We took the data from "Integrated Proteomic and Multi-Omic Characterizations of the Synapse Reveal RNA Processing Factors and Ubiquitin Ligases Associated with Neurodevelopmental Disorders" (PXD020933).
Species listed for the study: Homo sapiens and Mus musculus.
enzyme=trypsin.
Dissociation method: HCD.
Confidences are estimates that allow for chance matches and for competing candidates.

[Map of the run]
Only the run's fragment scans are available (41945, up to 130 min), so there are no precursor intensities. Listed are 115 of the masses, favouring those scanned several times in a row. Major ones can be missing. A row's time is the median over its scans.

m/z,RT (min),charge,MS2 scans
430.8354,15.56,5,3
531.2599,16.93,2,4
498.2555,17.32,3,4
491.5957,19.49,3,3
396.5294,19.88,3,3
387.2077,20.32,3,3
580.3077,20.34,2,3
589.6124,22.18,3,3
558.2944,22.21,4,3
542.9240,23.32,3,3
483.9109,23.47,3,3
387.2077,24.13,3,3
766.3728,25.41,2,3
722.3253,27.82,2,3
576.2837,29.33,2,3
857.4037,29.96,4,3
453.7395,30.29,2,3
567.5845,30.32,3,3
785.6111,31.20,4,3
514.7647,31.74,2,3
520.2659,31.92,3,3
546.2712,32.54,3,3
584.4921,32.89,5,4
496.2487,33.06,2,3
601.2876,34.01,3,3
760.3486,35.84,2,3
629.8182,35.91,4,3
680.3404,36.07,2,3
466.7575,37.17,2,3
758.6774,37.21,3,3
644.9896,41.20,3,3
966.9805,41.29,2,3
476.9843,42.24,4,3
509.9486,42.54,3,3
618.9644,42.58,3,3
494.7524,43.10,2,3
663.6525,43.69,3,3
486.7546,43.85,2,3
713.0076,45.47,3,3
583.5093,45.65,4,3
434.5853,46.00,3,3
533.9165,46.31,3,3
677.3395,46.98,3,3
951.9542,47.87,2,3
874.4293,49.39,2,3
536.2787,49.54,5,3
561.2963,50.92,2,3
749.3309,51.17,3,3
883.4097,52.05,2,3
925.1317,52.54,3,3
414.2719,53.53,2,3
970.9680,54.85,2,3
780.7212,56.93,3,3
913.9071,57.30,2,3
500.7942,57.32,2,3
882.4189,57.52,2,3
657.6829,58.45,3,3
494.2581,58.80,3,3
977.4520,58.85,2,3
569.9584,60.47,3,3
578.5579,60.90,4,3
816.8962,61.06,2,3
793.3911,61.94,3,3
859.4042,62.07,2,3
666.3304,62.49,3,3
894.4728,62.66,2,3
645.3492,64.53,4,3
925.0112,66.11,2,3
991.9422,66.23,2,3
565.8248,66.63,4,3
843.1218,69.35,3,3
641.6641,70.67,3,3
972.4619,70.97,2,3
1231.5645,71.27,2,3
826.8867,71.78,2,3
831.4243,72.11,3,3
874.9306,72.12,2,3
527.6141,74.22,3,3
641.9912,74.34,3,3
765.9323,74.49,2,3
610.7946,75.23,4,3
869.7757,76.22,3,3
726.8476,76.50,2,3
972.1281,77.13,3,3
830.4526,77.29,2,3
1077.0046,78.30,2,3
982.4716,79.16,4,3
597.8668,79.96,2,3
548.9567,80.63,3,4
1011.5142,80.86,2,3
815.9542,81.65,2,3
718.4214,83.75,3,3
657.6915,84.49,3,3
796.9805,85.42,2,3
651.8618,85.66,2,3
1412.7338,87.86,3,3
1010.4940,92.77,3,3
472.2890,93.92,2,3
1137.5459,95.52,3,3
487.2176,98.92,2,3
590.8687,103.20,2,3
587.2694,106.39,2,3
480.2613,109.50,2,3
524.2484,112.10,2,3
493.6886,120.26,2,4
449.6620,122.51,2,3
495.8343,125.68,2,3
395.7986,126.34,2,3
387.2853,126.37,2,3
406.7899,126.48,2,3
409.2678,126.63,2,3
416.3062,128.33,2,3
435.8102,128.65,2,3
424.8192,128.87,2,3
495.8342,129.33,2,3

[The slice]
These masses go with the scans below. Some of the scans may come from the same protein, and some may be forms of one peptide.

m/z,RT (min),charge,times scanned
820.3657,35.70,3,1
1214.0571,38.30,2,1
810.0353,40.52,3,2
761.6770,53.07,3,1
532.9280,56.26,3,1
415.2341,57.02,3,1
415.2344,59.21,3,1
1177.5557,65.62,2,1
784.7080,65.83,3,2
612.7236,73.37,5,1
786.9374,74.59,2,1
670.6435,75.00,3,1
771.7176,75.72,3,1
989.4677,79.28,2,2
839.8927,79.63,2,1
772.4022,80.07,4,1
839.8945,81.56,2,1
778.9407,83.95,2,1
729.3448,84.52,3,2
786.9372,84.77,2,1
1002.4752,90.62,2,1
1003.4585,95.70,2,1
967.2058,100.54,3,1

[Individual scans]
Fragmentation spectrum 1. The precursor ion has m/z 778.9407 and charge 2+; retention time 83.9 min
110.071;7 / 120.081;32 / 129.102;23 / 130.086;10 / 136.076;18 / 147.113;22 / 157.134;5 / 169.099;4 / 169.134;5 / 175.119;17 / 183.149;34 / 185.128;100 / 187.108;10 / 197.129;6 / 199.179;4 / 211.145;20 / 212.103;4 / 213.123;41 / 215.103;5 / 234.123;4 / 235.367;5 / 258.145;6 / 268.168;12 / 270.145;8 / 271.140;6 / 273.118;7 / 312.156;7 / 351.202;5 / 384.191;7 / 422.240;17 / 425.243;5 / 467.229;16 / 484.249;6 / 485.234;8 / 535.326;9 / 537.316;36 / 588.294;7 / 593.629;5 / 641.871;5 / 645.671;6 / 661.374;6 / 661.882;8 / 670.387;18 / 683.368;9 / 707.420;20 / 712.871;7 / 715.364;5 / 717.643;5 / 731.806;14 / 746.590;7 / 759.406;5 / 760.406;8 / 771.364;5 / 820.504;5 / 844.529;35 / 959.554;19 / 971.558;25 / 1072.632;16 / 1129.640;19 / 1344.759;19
Suggested sequence: [+26.0157]-SVGNTIDPVILFQK
Estimated probability: 0.75
Next best: other (confidence 0.25)
From: Microtubule-associated protein 1B (MAP1B, P46821), if the peptide is right
Explained peaks:
* 120.08 = Imm-F
* 129.10 = y1-H2O+
* 130.09 = y1-NH3+
* 147.11 = y1+
* 169.13 = internal-PV-CO
* 185.13 = a2+
* 197.13 = internal-PV
* 213.12 = b2+
* 258.15 = y2-NH3+
* 270.15 = b3+
* 271.14 = internal-VGN
* 273.12 = internal-GNT
* 312.16 = internal-DPV
* 384.19 = b4+
* 422.24 = y3+
* 425.24 = internal-IDPV
* 467.23 = b5-H2O+
* 485.23 = b5+
* 535.33 = y4+
* 844.53 = y7+
* 959.55 = y8+
* 1072.63 = y9+
* 1344.76 = y12+

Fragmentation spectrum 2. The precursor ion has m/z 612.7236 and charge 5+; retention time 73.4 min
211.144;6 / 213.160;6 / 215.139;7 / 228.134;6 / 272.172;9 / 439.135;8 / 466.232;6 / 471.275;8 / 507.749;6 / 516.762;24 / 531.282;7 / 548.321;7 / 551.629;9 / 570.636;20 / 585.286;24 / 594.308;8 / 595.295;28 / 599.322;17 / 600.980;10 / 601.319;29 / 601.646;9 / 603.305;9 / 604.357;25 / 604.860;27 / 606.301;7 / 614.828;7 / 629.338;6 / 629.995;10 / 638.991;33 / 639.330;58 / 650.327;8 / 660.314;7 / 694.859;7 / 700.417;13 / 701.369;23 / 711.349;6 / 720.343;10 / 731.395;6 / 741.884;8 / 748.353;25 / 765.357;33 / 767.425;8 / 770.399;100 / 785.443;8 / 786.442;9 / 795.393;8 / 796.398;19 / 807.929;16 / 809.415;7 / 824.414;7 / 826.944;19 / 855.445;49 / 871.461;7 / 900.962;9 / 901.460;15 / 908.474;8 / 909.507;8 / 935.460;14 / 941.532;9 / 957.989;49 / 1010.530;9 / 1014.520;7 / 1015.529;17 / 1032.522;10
Suggested sequence: HLDRVDSILLTHIGDDNLPGIN[+0.9840]SM[+15.9949]LQR
Estimated probability: 0.25
Next best: other (confidence 0.75)
From: Microtubule-associated protein 1B (MAP1B, P46821), if the peptide is right
Explained peaks:
* 507.75 = y9-H2O++
* 516.76 = y9++
* 600.98 = b16+++
* 638.99 = b17+++
* 639.33 = b17+++ isotope
* 650.33 = y5+
* 765.36 = y6+
* 871.46 = y8-CH4SO+
* 900.96 = b16++
* 901.46 = b16++ isotope
* 935.46 = y8+
* 957.99 = b17++
* 1014.52 = b18++
* 1032.52 = y9+

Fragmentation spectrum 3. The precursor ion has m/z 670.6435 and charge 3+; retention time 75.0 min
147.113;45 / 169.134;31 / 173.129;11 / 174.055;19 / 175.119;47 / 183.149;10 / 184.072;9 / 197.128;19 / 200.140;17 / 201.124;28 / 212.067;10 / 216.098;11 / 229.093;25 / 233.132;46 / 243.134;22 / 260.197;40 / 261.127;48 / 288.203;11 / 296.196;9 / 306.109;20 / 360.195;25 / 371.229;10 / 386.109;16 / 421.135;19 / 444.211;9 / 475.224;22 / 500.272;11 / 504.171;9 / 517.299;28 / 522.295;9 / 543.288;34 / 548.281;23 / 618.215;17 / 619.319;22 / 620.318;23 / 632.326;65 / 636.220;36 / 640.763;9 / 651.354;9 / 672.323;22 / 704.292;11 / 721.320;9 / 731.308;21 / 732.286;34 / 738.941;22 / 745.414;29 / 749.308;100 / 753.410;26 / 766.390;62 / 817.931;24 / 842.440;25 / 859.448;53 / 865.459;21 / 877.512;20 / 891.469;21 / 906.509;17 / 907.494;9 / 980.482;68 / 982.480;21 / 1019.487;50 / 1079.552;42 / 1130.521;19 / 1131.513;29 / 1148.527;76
Suggested sequence: SW[+31.9898]DTNLIEC[+57.0215]NLDQELK
Estimated probability: 0.90
From: Microtubule-associated protein 1B (MAP1B, P46821)
Explained peaks:
* 147.11 = y1+
* 216.10 = internal-TN
* 243.13 = internal-IE
* 260.20 = y2+
* 306.11 = b2+
* 371.23 = y3-H2O+
* 421.14 = b3+
* 444.21 = internal-DTNL
* 500.27 = y4-NH3+
* 504.17 = b4-H2O+
* 517.30 = y4+
* 618.22 = b5-H2O+
* 632.33 = y5+
* 636.22 = b5+
* 721.32 = a6+
* 731.31 = b6-H2O+
* 732.29 = b6-NH3+
* 745.41 = y6+
* 749.31 = b6+
* 859.45 = y7+
* 1019.49 = y8+
* 1130.52 = y9-H2O+
* 1148.53 = y9+

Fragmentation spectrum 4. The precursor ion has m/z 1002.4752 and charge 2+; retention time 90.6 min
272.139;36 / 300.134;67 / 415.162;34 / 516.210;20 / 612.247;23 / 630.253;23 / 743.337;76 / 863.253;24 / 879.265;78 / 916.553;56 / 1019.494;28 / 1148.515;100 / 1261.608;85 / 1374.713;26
Suggested sequence: [+26.0157]-SWDTNLIEC[+57.0215]NLDQELK
Estimated probability: 0.40
Next best: other (confidence 0.60)
From: Microtubule-associated protein 1B (MAP1B, P46821), if the peptide is right
Explained peaks:
* 272.14 = a2+
* 300.13 = b2+
* 415.16 = b3+
* 516.21 = b4+
* 612.25 = b5-H2O+
* 630.25 = b5+
* 743.34 = b6+
* 1019.49 = y8+
* 1148.52 = y9+
* 1261.61 = y10+
* 1374.71 = y11+

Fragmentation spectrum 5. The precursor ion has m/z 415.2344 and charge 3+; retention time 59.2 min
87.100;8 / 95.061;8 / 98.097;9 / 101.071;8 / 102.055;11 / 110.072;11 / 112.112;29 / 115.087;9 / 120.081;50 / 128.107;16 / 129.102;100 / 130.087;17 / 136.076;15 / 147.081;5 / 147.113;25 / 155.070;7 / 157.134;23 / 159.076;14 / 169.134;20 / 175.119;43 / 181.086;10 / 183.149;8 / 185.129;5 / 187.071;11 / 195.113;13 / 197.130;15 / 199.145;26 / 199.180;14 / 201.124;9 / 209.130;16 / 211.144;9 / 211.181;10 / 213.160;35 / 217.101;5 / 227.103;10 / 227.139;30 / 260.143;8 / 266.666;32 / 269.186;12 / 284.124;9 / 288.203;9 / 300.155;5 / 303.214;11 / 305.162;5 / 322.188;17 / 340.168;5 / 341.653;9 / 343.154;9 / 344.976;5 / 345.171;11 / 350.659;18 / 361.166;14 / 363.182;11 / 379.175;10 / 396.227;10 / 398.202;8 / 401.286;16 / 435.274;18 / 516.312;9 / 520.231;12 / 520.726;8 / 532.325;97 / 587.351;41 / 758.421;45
Suggested sequence: [+26.0157]-LSMKPEPLFR
Estimated probability: 0.85
Next best: other (confidence 0.15)
From: Microtubule-associated protein 1B (MAP1B, P46821)
Explained peaks:
* 102.06 = Imm-E
* 112.11 = a1+
* 120.08 = Imm-F
* 175.12 = y1+
* 199.15 = a2+
* 209.13 = b2-H2O+
* 227.14 = b2+
* 266.67 = y4++
* 305.16 = y2-NH3+
* 322.19 = y2+
* 340.17 = b3-H2O+
* 435.27 = y3+
* 532.33 = y4+
* 758.42 = y6+

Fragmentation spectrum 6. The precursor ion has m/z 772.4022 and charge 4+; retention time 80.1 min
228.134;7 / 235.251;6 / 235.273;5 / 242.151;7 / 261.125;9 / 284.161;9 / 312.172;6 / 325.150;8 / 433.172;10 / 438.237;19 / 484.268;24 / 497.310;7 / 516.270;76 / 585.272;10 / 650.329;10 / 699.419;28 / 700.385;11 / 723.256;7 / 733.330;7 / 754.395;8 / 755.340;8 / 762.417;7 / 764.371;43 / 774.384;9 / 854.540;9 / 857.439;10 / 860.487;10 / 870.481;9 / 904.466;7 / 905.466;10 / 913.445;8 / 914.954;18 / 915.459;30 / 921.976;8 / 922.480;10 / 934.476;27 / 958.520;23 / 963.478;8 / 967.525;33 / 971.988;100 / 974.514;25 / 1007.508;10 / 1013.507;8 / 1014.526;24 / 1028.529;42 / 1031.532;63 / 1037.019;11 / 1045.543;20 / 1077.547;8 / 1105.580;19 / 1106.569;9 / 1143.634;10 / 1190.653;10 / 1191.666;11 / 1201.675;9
Suggested sequence: HLDRVDS[+27.9949]ILLTHIGDDNLPGINSM[+15.9949]LQR
Estimated probability: 0.20
Next best: [+27.9949]-HLDRVDSILLTHIGDDNLPGINSM[+15.9949]LQR (confidence 0.05); other (confidence 0.75)
The fragments leave the site open.
From: Microtubule-associated protein 1B (MAP1B, P46821), if the peptide is right
Explained peaks under the best match:
* 228.13 = internal-NL
* 242.15 = internal-LQ
* 261.13 = internal-M[+15.9949]L
* 484.27 = y9-CH4SO++
* 516.27 = y9++
* 650.33 = y5+
* 762.42 = b13-H2O++
* 764.37 = y6+
* 857.44 = b15++
* 870.48 = y8-CH4SO+
* 914.95 = b16++
* 915.46 = b16++ isotope
* 934.48 = y8+
* 963.48 = b17-NH3++
* 971.99 = b17++
* 1013.51 = y9-H2O+
* 1028.53 = b18++
* 1031.53 = y9+
* 1105.58 = b20++
* 1190.65 = b10+
* 1191.67 = b10+ isotope

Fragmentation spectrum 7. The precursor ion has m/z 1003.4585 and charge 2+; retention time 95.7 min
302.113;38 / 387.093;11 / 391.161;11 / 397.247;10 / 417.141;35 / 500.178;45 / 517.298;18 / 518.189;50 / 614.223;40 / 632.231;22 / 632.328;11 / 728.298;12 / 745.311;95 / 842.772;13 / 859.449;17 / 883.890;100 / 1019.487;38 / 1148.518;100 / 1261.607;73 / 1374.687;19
Compared with scan 3, the neutral mass is about 4.01 Da lighter. Shared peaks include that scan's y4+, y5+, y7+, y8+ and y9+. Shifted by that mass: that scan's b6+ to 745.31.
Suggested sequence: [+27.9949]-SWDTNLIEC[+57.0215]NLDQELK
Estimated probability: 0.90
From: Microtubule-associated protein 1B (MAP1B, P46821)
Explained peaks:
* 302.11 = b2+
* 417.14 = b3+
* 500.18 = b4-H2O+
* 517.30 = y4+
* 518.19 = b4+
* 614.22 = b5-H2O+
* 632.23 = b5+
* 632.33 = y5+
* 728.30 = b6-NH3+
* 745.31 = b6+
* 859.45 = y7+
* 1019.49 = y8+
* 1148.52 = y9+
* 1261.61 = y10+
* 1374.69 = y11+

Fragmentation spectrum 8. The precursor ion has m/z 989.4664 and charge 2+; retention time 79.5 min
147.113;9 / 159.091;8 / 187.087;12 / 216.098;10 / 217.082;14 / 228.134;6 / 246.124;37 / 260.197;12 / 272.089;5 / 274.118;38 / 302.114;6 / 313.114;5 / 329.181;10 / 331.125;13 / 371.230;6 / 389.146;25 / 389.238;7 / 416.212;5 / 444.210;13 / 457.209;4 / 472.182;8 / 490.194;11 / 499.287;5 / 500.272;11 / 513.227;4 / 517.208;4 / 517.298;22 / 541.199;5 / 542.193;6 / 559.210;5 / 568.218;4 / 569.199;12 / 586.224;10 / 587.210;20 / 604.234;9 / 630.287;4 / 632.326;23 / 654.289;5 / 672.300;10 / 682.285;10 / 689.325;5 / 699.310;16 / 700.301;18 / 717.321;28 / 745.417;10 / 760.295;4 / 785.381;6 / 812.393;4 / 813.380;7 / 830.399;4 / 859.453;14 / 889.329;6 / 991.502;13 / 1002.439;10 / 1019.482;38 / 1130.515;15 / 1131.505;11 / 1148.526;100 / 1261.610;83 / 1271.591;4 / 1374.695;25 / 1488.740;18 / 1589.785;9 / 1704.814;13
Compared with scan 7, the neutral mass is about 27.98 Da lighter. The peaks in common include that scan's y4+, y5+, y7+, y8+, y9+, y10+ and y11+. Moved by the same mass: that scan's b4+ to 490.19, b5+ to 604.23, b6+ to 717.32.
Suggested sequence: SWDTNLIEC[+57.0215]NLDQELK
Estimated probability: 0.99
From: Microtubule-associated protein 1B (MAP1B, P46821)
Explained peaks:
* 147.11 = y1+
* 159.09 = Imm-W
* 216.10 = internal-TN
* 217.08 = internal-DT
* 228.13 = internal-NL
* 246.12 = a2+
* 260.20 = y2+
* 274.12 = b2+
* 302.11 = internal-WD
* 313.11 = internal-DTN-H2O
* 329.18 = internal-TNL
* 331.13 = internal-DTN
* 371.23 = y3-H2O+
* 389.15 = b3+
* 389.24 = y3+
* 444.21 = internal-DTNL
* 472.18 = b4-H2O+
* 490.19 = b4+
* 499.29 = y4-H2O+
* 500.27 = y4-NH3+
* 517.21 = internal-WDTN
* 517.30 = y4+
* 586.22 = b5-H2O+
* 587.21 = b5-NH3+
* 604.23 = b5+
* 632.33 = y5+
* 689.33 = a6+
* 699.31 = b6-H2O+
* 700.30 = b6-NH3+
* 717.32 = b6+
* 812.39 = b7-H2O+
* 813.38 = b7-NH3+
* 830.40 = b7+
* 859.45 = y7+
* 1019.48 = y8+
* 1130.52 = y9-H2O+
* 1131.51 = y9-NH3+
* 1148.53 = y9+
* 1261.61 = y10+
* 1374.70 = y11+
* 1488.74 = y12+
* 1589.79 = y13+
* 1704.81 = y14+

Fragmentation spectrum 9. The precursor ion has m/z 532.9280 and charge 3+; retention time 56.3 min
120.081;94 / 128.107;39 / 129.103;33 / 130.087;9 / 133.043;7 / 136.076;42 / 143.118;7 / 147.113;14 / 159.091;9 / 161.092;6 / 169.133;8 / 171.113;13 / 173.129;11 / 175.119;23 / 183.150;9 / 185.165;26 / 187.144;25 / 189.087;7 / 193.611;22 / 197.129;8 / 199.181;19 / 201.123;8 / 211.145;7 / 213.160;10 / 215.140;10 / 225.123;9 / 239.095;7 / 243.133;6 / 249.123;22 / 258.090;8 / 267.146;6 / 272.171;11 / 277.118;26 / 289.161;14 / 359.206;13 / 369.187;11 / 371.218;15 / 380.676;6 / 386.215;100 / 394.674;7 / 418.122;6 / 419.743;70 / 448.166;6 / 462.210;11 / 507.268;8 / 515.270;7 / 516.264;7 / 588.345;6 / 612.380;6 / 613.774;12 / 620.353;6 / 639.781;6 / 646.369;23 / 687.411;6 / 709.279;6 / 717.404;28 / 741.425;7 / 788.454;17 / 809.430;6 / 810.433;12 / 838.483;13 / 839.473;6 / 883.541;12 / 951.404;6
Suggested sequence: [+42.0106]-LSKPC[+57.0215]C[+57.0215]YIFPGGR
Estimated probability: 0.80
Next best: other (confidence 0.20)
From: Microtubule-associated protein 1B (MAP1B, P46821) (or a close relative), if the peptide is right
Explained peaks:
* 120.08 = Imm-F
* 128.11 = a1+
* 133.04 = Imm-C(cam)
* 136.08 = Imm-Y
* 175.12 = y1+
* 193.61 = y4++
* 215.14 = a2+
* 225.12 = b2-H2O+
* 243.13 = b2+
* 258.09 = internal-PC[+57.0215]
* 267.15 = y5++
* 289.16 = y3+
* 369.19 = y4-NH3+
* 386.22 = y4+
* 394.67 = b6++
* 418.12 = internal-PC[+57.0215]C[+57.0215]
* 613.77 = y10++
* 646.37 = y6+
* 809.43 = y7+
* 951.40 = b7+

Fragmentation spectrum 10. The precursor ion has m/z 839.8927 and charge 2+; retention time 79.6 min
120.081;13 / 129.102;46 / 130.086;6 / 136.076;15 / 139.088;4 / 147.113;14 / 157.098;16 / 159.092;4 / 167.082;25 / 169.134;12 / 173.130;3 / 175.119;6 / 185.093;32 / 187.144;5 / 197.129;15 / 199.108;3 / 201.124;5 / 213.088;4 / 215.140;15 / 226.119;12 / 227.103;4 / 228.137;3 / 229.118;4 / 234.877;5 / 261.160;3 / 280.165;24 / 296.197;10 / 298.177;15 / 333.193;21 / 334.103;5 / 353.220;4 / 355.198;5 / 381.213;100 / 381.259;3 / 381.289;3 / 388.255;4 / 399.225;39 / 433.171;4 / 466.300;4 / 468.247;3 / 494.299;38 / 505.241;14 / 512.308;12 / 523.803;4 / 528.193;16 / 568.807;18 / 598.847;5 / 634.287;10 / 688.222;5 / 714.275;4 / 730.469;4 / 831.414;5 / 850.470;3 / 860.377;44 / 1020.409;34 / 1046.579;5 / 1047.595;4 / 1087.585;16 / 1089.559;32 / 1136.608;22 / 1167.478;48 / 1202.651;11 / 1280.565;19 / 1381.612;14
Suggested sequence: [+26.0157]-ASLTLFC[+57.0215]PEEGDWK
Estimated probability: 0.90
From: Microtubule-associated protein 1B (MAP1B, P46821)
Explained peaks:
* 120.08 = Imm-F
* 129.10 = y1-H2O+
* 130.09 = y1-NH3+
* 147.11 = y1+
* 157.10 = a2+
* 159.09 = Imm-W
* 167.08 = b2-H2O+
* 173.13 = internal-SL-CO
* 185.09 = b2+
* 187.14 = internal-LT-CO
* 197.13 = internal-LT-H2O
* 199.11 = internal-PE-CO
* 201.12 = internal-SL
* 215.14 = internal-LT
* 227.10 = internal-PE
* 261.16 = internal-LF
* 280.17 = b3-H2O+
* 298.18 = b3+
* 333.19 = y2+
* 381.21 = b4-H2O+
* 399.23 = b4+
* 494.30 = b5-H2O+
* 505.24 = y4+
* 512.31 = b5+
* 528.19 = internal-PEEGD
* 634.29 = y5+
* 714.28 = internal-PEEGDW
* 860.38 = y7+
* 1020.41 = y8+
* 1167.48 = y9+
* 1280.57 = y10+
* 1381.61 = y11+

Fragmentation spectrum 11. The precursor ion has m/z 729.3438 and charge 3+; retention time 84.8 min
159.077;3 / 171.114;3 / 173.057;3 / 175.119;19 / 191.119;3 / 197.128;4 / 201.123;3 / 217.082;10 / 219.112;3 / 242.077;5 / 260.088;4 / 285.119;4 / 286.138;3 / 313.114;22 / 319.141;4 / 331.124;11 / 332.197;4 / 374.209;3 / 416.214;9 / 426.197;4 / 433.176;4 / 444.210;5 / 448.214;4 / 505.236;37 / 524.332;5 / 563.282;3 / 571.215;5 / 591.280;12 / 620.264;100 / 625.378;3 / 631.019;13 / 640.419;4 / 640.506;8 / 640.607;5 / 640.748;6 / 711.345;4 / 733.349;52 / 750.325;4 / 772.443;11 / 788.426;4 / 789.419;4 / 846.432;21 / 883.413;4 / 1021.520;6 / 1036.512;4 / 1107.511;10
Suggested sequence: GDSALFAVNGFNM[+15.9949]LIN[+0.9840]GGSER
Estimated probability: 0.99
From: Microtubule-associated protein 1B (MAP1B, P46821)
Explained peaks:
* 159.08 = internal-SA
* 171.11 = internal-AV
* 173.06 = b2+
* 175.12 = y1+
* 191.12 = internal-FA-CO
* 217.08 = internal-SE
* 219.11 = internal-FA
* 242.08 = b3-H2O+
* 260.09 = b3+
* 286.14 = internal-IN[+0.9840]G
* 313.11 = b4-H2O+
* 319.14 = internal-NGF
* 331.12 = b4+
* 332.20 = internal-ALF
* 374.21 = internal-M[+15.9949]LI
* 416.21 = a5+
* 426.20 = b5-H2O+
* 444.21 = b5+
* 448.21 = y4+
* 505.24 = y5+
* 563.28 = a6+
* 591.28 = b6+
* 620.26 = y6+
* 733.35 = y7+
* 846.43 = y8+
* 1107.51 = y10+

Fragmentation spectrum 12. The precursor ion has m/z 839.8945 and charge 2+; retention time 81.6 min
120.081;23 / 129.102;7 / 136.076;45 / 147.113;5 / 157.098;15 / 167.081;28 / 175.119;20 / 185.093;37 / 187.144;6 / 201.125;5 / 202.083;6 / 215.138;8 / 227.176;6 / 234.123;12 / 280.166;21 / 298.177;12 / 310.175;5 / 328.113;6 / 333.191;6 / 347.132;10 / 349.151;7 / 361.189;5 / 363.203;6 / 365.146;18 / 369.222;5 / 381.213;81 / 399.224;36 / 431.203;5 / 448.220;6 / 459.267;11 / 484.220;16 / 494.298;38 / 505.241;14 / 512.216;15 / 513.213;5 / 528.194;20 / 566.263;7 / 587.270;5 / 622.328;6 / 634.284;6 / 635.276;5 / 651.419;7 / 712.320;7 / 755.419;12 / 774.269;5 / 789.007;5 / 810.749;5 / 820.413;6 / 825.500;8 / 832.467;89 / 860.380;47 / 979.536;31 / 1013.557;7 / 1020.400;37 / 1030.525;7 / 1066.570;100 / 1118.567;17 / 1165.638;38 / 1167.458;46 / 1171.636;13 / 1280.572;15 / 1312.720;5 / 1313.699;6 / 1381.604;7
The same precursor as scan 10, but 2 min later. Recurring here: that scan's b4+, y1+, y2+, y4+, y5+, y7+, y10+ and y11+.
Suggested sequence: [+26.0157]-ASLTLFC[+57.0215]PEEGDWK
Estimated probability: 0.85
Next best: other (confidence 0.15)
From: Microtubule-associated protein 1B (MAP1B, P46821)
Explained peaks:
* 120.08 = Imm-F
* 129.10 = y1-H2O+
* 147.11 = y1+
* 157.10 = a2+
* 167.08 = b2-H2O+
* 185.09 = b2+
* 187.14 = internal-LT-CO
* 201.13 = internal-SL
* 215.14 = internal-LT
* 280.17 = b3-H2O+
* 298.18 = b3+
* 333.19 = y2+
* 381.21 = b4-H2O+
* 399.22 = b4+
* 448.22 = y3+
* 494.30 = b5-H2O+
* 505.24 = y4+
* 528.19 = internal-PEEGD
* 634.28 = y5+
* 860.38 = y7+
* 1280.57 = y10+
* 1381.60 = y11+

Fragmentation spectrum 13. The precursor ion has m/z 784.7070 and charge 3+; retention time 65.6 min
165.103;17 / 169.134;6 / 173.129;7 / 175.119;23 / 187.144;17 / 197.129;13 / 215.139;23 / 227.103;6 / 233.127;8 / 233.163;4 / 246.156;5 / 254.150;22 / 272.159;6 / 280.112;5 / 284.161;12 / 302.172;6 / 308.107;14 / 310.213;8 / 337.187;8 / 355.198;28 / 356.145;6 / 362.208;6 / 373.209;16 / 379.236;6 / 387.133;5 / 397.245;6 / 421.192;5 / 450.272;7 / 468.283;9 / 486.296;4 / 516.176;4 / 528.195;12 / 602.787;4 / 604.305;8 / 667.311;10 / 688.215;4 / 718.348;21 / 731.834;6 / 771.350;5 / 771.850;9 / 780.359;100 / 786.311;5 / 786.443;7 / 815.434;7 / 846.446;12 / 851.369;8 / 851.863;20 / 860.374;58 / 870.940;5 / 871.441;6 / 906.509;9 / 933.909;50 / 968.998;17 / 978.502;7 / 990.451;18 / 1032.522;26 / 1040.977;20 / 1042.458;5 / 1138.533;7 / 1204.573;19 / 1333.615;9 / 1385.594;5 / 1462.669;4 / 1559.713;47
Suggested sequence: ASLTLFC[+57.0215]PEEGDWKNSNLDR
Estimated probability: 0.99
From: Microtubule-associated protein 1B (MAP1B, P46821)
Explained peaks:
* 175.12 = y1+
* 187.14 = internal-LT-CO
* 197.13 = internal-LT-H2O
* 215.14 = internal-LT
* 227.10 = internal-PE
* 254.15 = b3-H2O+
* 272.16 = b3+
* 280.11 = internal-FC[+57.0215]-CO
* 284.16 = internal-SLT-H2O
* 302.17 = internal-SLT
* 308.11 = internal-FC[+57.0215]
* 355.20 = b4-H2O+
* 356.15 = internal-PEE
* 362.21 = internal-TLF
* 373.21 = b4+
* 387.13 = internal-C[+57.0215]PE
* 421.19 = internal-LFC[+57.0215]
* 468.28 = b5-H2O+
* 486.30 = b5+
* 516.18 = internal-C[+57.0215]PEE
* 528.20 = internal-PEEGD
* 602.79 = y10++
* 604.31 = y5+
* 667.31 = y11++
* 718.35 = y6+
* 731.83 = y12++
* 771.35 = y13-H2O++
* 771.85 = y13-NH3++
* 780.36 = y13++
* 846.45 = y7+
* 851.37 = y14-H2O++
* 851.86 = y14-NH3++
* 860.37 = y14++
* 933.91 = y15++
* 990.45 = y16++
* 1032.52 = y8+
* 1040.98 = y17++
* 1204.57 = y10+
* 1333.62 = y11+
* 1462.67 = y12+
* 1559.71 = y13+

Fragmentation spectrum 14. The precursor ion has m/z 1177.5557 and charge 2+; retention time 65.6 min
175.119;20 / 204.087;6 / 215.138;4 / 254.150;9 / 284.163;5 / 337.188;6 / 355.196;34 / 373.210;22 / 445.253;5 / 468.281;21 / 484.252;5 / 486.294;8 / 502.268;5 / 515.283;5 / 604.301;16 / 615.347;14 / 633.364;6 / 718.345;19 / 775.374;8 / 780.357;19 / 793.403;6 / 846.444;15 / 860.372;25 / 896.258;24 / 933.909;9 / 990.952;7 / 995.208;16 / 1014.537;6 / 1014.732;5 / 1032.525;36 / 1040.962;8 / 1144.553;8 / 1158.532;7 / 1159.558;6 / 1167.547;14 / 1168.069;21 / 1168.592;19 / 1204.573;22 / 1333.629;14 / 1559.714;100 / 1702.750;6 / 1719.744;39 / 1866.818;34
Suggested sequence: ASLTLFC[+57.0215]PEEGDWKNSNLDR as its M+2 isotope
Estimated probability: 0.99
From: Microtubule-associated protein 1B (MAP1B, P46821)
Explained peaks:
* 175.12 = y1+
* 215.14 = internal-LT
* 254.15 = b3-H2O+
* 355.20 = b4-H2O+
* 373.21 = b4+
* 468.28 = b5-H2O+
* 486.29 = b5+
* 604.30 = y5+
* 615.35 = b6-H2O+
* 633.36 = b6+
* 718.35 = y6+
* 775.37 = b7-H2O+
* 780.36 = y13++
* 793.40 = b7+
* 846.44 = y7+
* 860.37 = y14++
* 933.91 = y15++
* 1032.53 = y8+
* 1040.96 = y17++
* 1167.55 = precursor-H2O++
* 1204.57 = y10+
* 1333.63 = y11+
* 1559.71 = y13+
* 1719.74 = y14+
* 1866.82 = y15+

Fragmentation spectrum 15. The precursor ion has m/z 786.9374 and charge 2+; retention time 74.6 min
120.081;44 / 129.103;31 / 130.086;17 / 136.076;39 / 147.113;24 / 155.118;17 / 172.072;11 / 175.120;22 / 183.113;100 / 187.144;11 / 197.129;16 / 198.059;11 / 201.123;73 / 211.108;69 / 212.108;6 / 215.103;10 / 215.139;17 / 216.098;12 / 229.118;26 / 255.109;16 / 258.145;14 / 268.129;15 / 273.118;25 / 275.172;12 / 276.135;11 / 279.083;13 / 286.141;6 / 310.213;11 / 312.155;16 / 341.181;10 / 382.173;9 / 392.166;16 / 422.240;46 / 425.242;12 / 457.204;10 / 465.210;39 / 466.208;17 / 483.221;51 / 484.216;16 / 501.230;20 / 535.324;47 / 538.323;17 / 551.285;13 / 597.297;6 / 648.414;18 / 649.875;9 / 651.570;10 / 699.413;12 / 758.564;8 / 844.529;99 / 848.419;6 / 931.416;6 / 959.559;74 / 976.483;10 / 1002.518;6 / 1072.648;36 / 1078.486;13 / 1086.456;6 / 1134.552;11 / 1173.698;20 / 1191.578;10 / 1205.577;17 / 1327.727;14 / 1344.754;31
Suggested sequence: [+42.0106]-SVGNTIDPVILFQK
Estimated probability: 0.75
Next best: other (confidence 0.25)
From: Microtubule-associated protein 1B (MAP1B, P46821), if the peptide is right
Explained peaks:
* 120.08 = Imm-F
* 129.10 = y1-H2O+
* 130.09 = y1-NH3+
* 147.11 = y1+
* 172.07 = internal-GN
* 187.14 = internal-TI-CO
* 197.13 = internal-PV
* 201.12 = a2+
* 211.11 = b2-H2O+
* 215.14 = internal-TI
* 216.10 = internal-NT
* 229.12 = b2+
* 255.11 = internal-GNT-H2O
* 258.15 = a3+
* 268.13 = b3-H2O+
* 273.12 = internal-GNT
* 275.17 = y2+
* 276.14 = internal-FQ
* 286.14 = b3+
* 310.21 = internal-PVI
* 312.16 = internal-DPV
* 382.17 = b4-H2O+
* 422.24 = y3+
* 425.24 = internal-IDPV
* 483.22 = b5-H2O+
* 501.23 = b5+
* 535.32 = y4+
* 648.41 = y5+
* 844.53 = y7+
* 959.56 = y8+
* 1072.65 = y9+
* 1173.70 = y10+
* 1327.73 = y12-NH3+
* 1344.75 = y12+

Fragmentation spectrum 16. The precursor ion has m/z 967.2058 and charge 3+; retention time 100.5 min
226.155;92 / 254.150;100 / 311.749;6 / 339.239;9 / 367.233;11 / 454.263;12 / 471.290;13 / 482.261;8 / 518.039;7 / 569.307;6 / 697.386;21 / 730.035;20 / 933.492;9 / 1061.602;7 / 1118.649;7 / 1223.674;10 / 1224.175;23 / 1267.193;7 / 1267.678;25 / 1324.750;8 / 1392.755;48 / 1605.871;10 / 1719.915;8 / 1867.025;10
Suggested sequence: [+26.0157]-NLISPDLGVVFLNVPENLKNPEPNIK
Estimated probability: 0.40
Next best: other (confidence 0.60)
From: Microtubule-associated protein 1B (MAP1B, P46821), if the peptide is right
Explained peaks:
* 226.16 = a2+
* 254.15 = b2+
* 339.24 = a3+
* 367.23 = b3+
* 454.26 = b4+
* 471.29 = y4+
* 482.26 = internal-PDLGV
* 697.39 = y6+
* 933.49 = y16++
* 1223.67 = y22++
* 1224.18 = y22++ isotope
* 1267.19 = y23++
* 1392.76 = y12+
* 1605.87 = y14+

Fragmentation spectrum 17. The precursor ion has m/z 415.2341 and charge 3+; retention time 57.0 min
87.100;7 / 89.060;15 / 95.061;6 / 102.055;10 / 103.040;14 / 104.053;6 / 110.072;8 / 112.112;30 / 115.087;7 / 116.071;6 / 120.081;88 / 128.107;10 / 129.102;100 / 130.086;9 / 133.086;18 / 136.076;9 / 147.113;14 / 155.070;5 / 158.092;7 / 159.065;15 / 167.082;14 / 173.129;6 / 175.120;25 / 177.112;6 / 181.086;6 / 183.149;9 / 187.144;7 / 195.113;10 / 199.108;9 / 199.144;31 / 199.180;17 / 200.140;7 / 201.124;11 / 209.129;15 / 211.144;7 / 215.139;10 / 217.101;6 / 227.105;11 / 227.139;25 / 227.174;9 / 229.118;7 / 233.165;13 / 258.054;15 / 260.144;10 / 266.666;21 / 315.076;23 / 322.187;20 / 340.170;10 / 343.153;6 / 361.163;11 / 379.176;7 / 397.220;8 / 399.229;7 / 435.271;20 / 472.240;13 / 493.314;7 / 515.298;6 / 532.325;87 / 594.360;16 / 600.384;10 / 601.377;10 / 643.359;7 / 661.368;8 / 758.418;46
The same precursor as scan 5, but 2 min earlier. The peaks in common include that scan's b2+, y1+, y2+, y3+, y4+, y4++ and y6+.
Suggested sequence: [+26.0157]-LSMKPEPLFR
Estimated probability: 0.90
From: Microtubule-associated protein 1B (MAP1B, P46821)
Explained peaks:
* 102.06 = Imm-E
* 104.05 = Imm-M
* 112.11 = a1+
* 120.08 = Imm-F
* 158.09 = y1-NH3+
* 175.12 = y1+
* 183.15 = internal-PL-CO
* 199.14 = a2+
* 209.13 = b2-H2O+
* 211.14 = internal-PL
* 227.14 = b2+
* 260.14 = internal-MK
* 266.67 = y4++
* 322.19 = y2+
* 340.17 = b3-H2O+
* 435.27 = y3+
* 515.30 = y4-NH3+
* 532.33 = y4+
* 643.36 = y5-H2O+
* 661.37 = y5+
* 758.42 = y6+

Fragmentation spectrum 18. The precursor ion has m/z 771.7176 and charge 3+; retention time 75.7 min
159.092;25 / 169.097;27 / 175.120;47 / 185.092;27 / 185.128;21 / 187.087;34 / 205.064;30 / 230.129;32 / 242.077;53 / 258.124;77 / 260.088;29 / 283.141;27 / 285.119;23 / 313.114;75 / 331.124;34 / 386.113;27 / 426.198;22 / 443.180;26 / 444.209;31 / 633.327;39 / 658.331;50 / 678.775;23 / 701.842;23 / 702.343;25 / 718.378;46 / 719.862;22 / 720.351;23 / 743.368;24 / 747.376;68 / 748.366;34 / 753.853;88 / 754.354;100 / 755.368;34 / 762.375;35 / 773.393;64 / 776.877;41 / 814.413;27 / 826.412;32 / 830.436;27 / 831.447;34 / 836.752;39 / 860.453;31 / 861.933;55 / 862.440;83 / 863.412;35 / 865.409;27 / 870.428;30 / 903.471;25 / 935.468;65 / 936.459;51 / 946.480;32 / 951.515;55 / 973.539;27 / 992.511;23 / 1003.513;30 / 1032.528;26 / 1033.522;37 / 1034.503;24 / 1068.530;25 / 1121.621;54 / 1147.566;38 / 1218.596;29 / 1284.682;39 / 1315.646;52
Against scan 11, the neutral mass is about 127.12 Da heavier. The peaks in common include that scan's b3+, b4+ and b5+. Moved by the same mass: that scan's y6+ to 747.38 (y7+ here), y7+ to 860.45 (y8+ here), y8+ to 973.54 (y9+ here).
Suggested sequence: GDSALFAVNGFNM[+15.9949]LINGGSERK
Estimated probability: 0.99
From: Microtubule-associated protein 1B (MAP1B, P46821)
Explained peaks:
* 242.08 = b3-H2O+
* 260.09 = b3+
* 313.11 = b4-H2O+
* 331.12 = b4+
* 426.20 = b5-H2O+
* 444.21 = b5+
* 633.33 = y6+
* 719.86 = y13++
* 743.37 = b8-H2O+
* 747.38 = y7+
* 776.88 = y14++
* 826.41 = y15++
* 860.45 = y8+
* 861.93 = y16++
* 862.44 = y16++ isotope
* 903.47 = y17-CH4SO++
* 935.47 = y17++
* 973.54 = y9+
Probably mixed in: ENC[+57.0215]LILAVSPANSDLANSDALK [z=3] - b7+ 814.41, y9+ 946.48, y10+ 1033.52, y12+ 1218.60, y13+ 1315.65

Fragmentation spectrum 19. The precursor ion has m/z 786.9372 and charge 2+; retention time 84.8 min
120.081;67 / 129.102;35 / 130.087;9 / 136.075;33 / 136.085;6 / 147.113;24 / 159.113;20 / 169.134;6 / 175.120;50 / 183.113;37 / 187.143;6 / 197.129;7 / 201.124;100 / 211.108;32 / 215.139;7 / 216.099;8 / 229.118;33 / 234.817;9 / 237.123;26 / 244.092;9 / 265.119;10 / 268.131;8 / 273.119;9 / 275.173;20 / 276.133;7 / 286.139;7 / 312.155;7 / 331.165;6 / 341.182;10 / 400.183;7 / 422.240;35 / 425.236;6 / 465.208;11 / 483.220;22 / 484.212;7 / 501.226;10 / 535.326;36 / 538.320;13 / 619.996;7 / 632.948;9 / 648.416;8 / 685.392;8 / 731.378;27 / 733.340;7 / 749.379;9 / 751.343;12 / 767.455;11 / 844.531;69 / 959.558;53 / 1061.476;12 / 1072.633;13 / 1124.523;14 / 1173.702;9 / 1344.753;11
Suggested sequence: [+42.0106]-SVGNTIDPVILFQK
Estimated probability: 0.80
Next best: other (confidence 0.20)
From: Microtubule-associated protein 1B (MAP1B, P46821), if the peptide is right
Explained peaks:
* 120.08 = Imm-F
* 129.10 = y1-H2O+
* 130.09 = y1-NH3+
* 147.11 = y1+
* 169.13 = internal-PV-CO
* 187.14 = internal-TI-CO
* 197.13 = internal-PV
* 201.12 = a2+
* 211.11 = b2-H2O+
* 215.14 = internal-TI
* 216.10 = internal-NT
* 229.12 = b2+
* 268.13 = b3-H2O+
* 273.12 = internal-GNT
* 275.17 = y2+
* 276.13 = internal-FQ
* 286.14 = b3+
* 312.16 = internal-DPV
* 400.18 = b4+
* 422.24 = y3+
* 483.22 = b5-H2O+
* 484.21 = b5-NH3+
* 501.23 = b5+
* 535.33 = y4+
* 648.42 = y5+
* 844.53 = y7+
* 959.56 = y8+
* 1072.63 = y9+
* 1173.70 = y10+
* 1344.75 = y12+

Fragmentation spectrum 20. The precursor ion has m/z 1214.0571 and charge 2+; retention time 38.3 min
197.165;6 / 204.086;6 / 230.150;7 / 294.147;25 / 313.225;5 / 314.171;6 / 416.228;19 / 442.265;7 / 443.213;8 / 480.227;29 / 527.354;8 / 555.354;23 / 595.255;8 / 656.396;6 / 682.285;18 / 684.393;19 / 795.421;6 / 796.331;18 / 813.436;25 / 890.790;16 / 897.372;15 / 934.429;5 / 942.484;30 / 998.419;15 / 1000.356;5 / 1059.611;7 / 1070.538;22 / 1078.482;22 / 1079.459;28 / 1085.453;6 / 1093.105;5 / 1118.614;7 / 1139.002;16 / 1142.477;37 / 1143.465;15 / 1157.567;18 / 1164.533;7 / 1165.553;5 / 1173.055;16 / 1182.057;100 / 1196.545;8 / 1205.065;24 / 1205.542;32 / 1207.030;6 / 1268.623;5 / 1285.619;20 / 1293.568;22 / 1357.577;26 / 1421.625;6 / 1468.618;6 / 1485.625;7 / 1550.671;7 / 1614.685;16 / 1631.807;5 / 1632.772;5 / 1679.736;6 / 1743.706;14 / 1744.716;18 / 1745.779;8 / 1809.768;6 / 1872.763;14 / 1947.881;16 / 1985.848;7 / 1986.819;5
Suggested sequence: KIAELEEEQSQGSTTNSDWM[+15.9949]K
Estimated probability: 0.99
From: Microtubule-associated protein 1B (MAP1B, P46821)
Explained peaks:
* 230.15 = y2-CH4SO+
* 294.15 = y2+
* 313.23 = b3+
* 314.17 = internal-IAE
* 416.23 = y3-CH4SO+
* 442.27 = b4+
* 443.21 = internal-AELE
* 480.23 = y3+
* 527.35 = a5+
* 555.35 = b5+
* 595.26 = y4+
* 656.40 = a6+
* 682.29 = y5+
* 684.39 = b6+
* 795.42 = b7-H2O+
* 796.33 = y6+
* 813.44 = b7+
* 897.37 = y7+
* 934.43 = y8-CH4SO+
* 942.48 = b8+
* 998.42 = y8+
* 1070.54 = b9+
* 1078.48 = y10-CH4SO+
* 1085.45 = y9+
* 1142.48 = y10+
* 1157.57 = b10+
* 1182.06 = precursor-CH4SO++
* 1205.07 = precursor-H2O++
* 1205.54 = precursor-NH3++
* 1268.62 = b11-NH3+
* 1285.62 = b11+
* 1293.57 = y12-CH4SO+
* 1357.58 = y12+
* 1421.63 = y13-CH4SO+
* 1468.62 = y13-NH3+
* 1485.63 = y13+
* 1550.67 = y14-CH4SO+
* 1614.69 = y14+
* 1631.81 = b15+
* 1743.71 = y15+
* 1744.72 = y15+ isotope
* 1872.76 = y16+
* 1947.88 = b18+
* 1985.85 = y17+

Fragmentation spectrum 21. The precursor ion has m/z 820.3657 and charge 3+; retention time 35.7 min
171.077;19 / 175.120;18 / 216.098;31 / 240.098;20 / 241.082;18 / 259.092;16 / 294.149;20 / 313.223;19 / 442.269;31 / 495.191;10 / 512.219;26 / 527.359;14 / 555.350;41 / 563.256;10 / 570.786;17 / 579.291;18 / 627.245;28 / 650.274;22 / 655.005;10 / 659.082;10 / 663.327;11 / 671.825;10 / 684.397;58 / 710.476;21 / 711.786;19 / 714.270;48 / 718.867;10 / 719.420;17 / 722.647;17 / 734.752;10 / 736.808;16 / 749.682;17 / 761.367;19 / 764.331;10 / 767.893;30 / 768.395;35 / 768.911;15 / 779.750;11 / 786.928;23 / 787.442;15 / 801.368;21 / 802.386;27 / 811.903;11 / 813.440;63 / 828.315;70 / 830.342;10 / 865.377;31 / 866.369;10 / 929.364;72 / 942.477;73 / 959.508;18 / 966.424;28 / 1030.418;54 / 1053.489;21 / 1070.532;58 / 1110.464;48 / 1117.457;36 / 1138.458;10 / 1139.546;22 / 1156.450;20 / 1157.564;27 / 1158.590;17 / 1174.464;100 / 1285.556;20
Relative to scan 20, this peptide measures about 31.98 Da heavier. Recurring here: that scan's b4+, b5+, b6+, b7+, b8+, b9+, b10+ and y2+. Shifted by that mass: that scan's y4+ to 627.25, y5+ to 714.27, y6+ to 828.32, y7+ to 929.36, y8+ to 1030.42.
Suggested sequence: KIAELEEEQSQGSTTNSDW[+31.9898]M[+15.9949]K
Estimated probability: 0.90
From: Microtubule-associated protein 1B (MAP1B, P46821)
Explained peaks:
* 216.10 = internal-QS
* 241.08 = internal-EE-H2O
* 259.09 = internal-EE
* 294.15 = y2+
* 313.22 = b3+
* 442.27 = b4+
* 495.19 = y3-NH3+
* 512.22 = y3+
* 527.36 = a5+
* 555.35 = b5+
* 579.29 = b10++
* 627.25 = y4+
* 650.27 = y5-CH4SO+
* 663.33 = b12-NH3++
* 671.83 = b12++
* 684.40 = b6+
* 714.27 = y5+
* 813.44 = b7+
* 828.32 = y6+
* 929.36 = y7+
* 942.48 = b8+
* 1030.42 = y8+
* 1070.53 = b9+
* 1110.46 = y10-CH4SO+
* 1117.46 = y9+
* 1139.55 = b10-H2O+
* 1156.45 = y10-H2O+
* 1157.56 = b10+
* 1174.46 = y10+

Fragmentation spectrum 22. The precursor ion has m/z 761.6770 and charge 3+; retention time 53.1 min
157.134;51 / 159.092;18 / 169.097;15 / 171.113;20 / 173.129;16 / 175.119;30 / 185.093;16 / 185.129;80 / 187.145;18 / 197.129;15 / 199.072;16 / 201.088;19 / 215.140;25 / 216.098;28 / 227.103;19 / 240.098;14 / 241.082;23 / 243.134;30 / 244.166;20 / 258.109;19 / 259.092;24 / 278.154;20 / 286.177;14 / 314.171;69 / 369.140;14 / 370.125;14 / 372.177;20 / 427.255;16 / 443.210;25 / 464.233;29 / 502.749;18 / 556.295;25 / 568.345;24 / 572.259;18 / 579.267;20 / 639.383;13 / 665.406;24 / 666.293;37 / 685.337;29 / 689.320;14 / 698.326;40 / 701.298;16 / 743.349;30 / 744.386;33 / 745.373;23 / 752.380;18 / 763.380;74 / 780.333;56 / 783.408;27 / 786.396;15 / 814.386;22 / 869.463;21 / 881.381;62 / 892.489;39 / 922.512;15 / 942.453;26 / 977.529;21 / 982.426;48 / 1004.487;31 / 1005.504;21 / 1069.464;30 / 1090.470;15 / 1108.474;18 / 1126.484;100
Suggested sequence: IAELEEEQSQGSTTNSDWMK
Estimated probability: 0.99
From: Microtubule-associated protein 1B (MAP1B, P46821)
Explained peaks:
* 157.13 = a2+
* 159.09 = Imm-W
* 185.13 = b2+
* 201.09 = internal-AE
* 215.14 = internal-EL-CO
* 216.10 = internal-QS
* 240.10 = internal-EQ-H2O
* 241.08 = internal-EE-H2O
* 243.13 = internal-EL
* 258.11 = internal-EQ
* 259.09 = internal-EE
* 278.15 = y2+
* 286.18 = a3+
* 314.17 = b3+
* 372.18 = internal-ELE
* 427.26 = b4+
* 464.23 = y3+
* 556.30 = b5+
* 579.27 = y4+
* 666.29 = y5+
* 685.34 = b6+
* 780.33 = y6+
* 814.39 = b7+
* 881.38 = y7+
* 942.45 = b8+
* 982.43 = y8+
* 1069.46 = y9+
* 1108.47 = y10-H2O+
* 1126.48 = y10+

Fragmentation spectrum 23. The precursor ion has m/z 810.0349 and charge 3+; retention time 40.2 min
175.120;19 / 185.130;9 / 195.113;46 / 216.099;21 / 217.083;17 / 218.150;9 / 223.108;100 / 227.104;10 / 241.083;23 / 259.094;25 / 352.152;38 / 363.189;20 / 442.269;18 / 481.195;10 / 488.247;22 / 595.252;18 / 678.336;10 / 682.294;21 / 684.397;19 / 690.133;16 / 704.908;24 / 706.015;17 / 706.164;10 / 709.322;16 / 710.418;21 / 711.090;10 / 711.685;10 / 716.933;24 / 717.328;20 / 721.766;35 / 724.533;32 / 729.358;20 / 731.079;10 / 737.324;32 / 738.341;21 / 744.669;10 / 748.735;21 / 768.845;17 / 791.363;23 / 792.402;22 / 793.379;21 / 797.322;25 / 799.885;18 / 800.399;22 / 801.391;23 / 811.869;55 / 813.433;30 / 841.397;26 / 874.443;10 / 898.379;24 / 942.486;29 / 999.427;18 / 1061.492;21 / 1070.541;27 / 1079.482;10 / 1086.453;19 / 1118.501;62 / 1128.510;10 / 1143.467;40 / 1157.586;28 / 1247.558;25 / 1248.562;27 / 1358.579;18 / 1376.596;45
Compared with scan 20, this peptide measures about 0.98 Da heavier. Recurring here: that scan's b4+, b6+, b7+, b8+, b9+, b10+, y4+ and y5+. Shifted by that mass: scan 20's y6+ to 797.32, y9+ to 1086.45, y10+ to 1143.47, y12+ to 1358.58.
Suggested sequence: KIAELEEEQSQGSTTN[+0.9840]SDWM[+15.9949]K
Estimated probability: 0.98
From: Microtubule-associated protein 1B (MAP1B, P46821)
Explained peaks:
* 442.27 = b4+
* 595.25 = y4+
* 682.29 = y5+
* 684.40 = b6+
* 797.32 = y6+
* 813.43 = b7+
* 898.38 = y7+
* 942.49 = b8+
* 999.43 = y8+
* 1070.54 = b9+
* 1086.45 = y9+
* 1143.47 = y10+
* 1157.59 = b10+
* 1358.58 = y12+

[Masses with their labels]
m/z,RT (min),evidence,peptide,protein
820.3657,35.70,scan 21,KIAELEEEQSQGSTTNSDW[+31.9898]M[+15.9949]K,MAP1B
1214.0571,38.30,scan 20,KIAELEEEQSQGSTTNSDWM[+15.9949]K,MAP1B
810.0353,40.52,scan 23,KIAELEEEQSQGSTTN[+0.9840]SDWM[+15.9949]K,MAP1B
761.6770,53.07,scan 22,IAELEEEQSQGSTTNSDWMK,MAP1B
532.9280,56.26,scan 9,[+42.0106]-LSKPC[+57.0215]C[+57.0215]YIFPGGR (uncertain),"MAP1B (or a close relative), if the peptide is right"
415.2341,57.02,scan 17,[+26.0157]-LSMKPEPLFR,MAP1B
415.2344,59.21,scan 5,[+26.0157]-LSMKPEPLFR,MAP1B
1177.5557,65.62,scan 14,ASLTLFC[+57.0215]PEEGDWKNSNLDR as its M+2 isotope,MAP1B
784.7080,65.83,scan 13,ASLTLFC[+57.0215]PEEGDWKNSNLDR,MAP1B
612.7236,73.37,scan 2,HLDRVDSILLTHIGDDNLPGIN[+0.9840]SM[+15.9949]LQR (only a guess),"MAP1B, if the peptide is right"
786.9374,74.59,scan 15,[+42.0106]-SVGNTIDPVILFQK (uncertain),"MAP1B, if the peptide is right"
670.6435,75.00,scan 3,SW[+31.9898]DTNLIEC[+57.0215]NLDQELK,MAP1B
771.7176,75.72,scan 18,GDSALFAVNGFNM[+15.9949]LINGGSERK,MAP1B
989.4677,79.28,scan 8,SWDTNLIEC[+57.0215]NLDQELK,MAP1B
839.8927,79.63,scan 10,[+26.0157]-ASLTLFC[+57.0215]PEEGDWK,MAP1B
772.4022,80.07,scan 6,HLDRVDS[+27.9949]ILLTHIGDDNLPGINSM[+15.9949]LQR (only a guess),"MAP1B, if the peptide is right"
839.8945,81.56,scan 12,[+26.0157]-ASLTLFC[+57.0215]PEEGDWK,MAP1B
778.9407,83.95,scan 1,[+26.0157]-SVGNTIDPVILFQK (uncertain),"MAP1B, if the peptide is right"
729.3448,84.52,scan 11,GDSALFAVNGFNM[+15.9949]LIN[+0.9840]GGSER,MAP1B
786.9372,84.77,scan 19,[+42.0106]-SVGNTIDPVILFQK (uncertain),"MAP1B, if the peptide is right"
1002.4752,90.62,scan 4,[+26.0157]-SWDTNLIEC[+57.0215]NLDQELK (only a guess),"MAP1B, if the peptide is right"
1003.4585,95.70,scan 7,[+27.9949]-SWDTNLIEC[+57.0215]NLDQELK,MAP1B
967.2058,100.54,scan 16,[+26.0157]-NLISPDLGVVFLNVPENLKNPEPNIK (only a guess),"MAP1B, if the peptide is right"

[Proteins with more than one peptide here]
- Scans 3, 5, 7, 8, 10, 11, 12, 13, 14, 17, 18, 20, 21, 22 and 23: 8 peptides of Microtubule-associated protein 1B (MAP1B, P46821). These scans cover residues 65-80, 184-203, 270-291, 327-347 and 391-400 of its 2468 residues. Scans 1, 2, 4, 6, 9, 15, 16 and 19 may belong here too.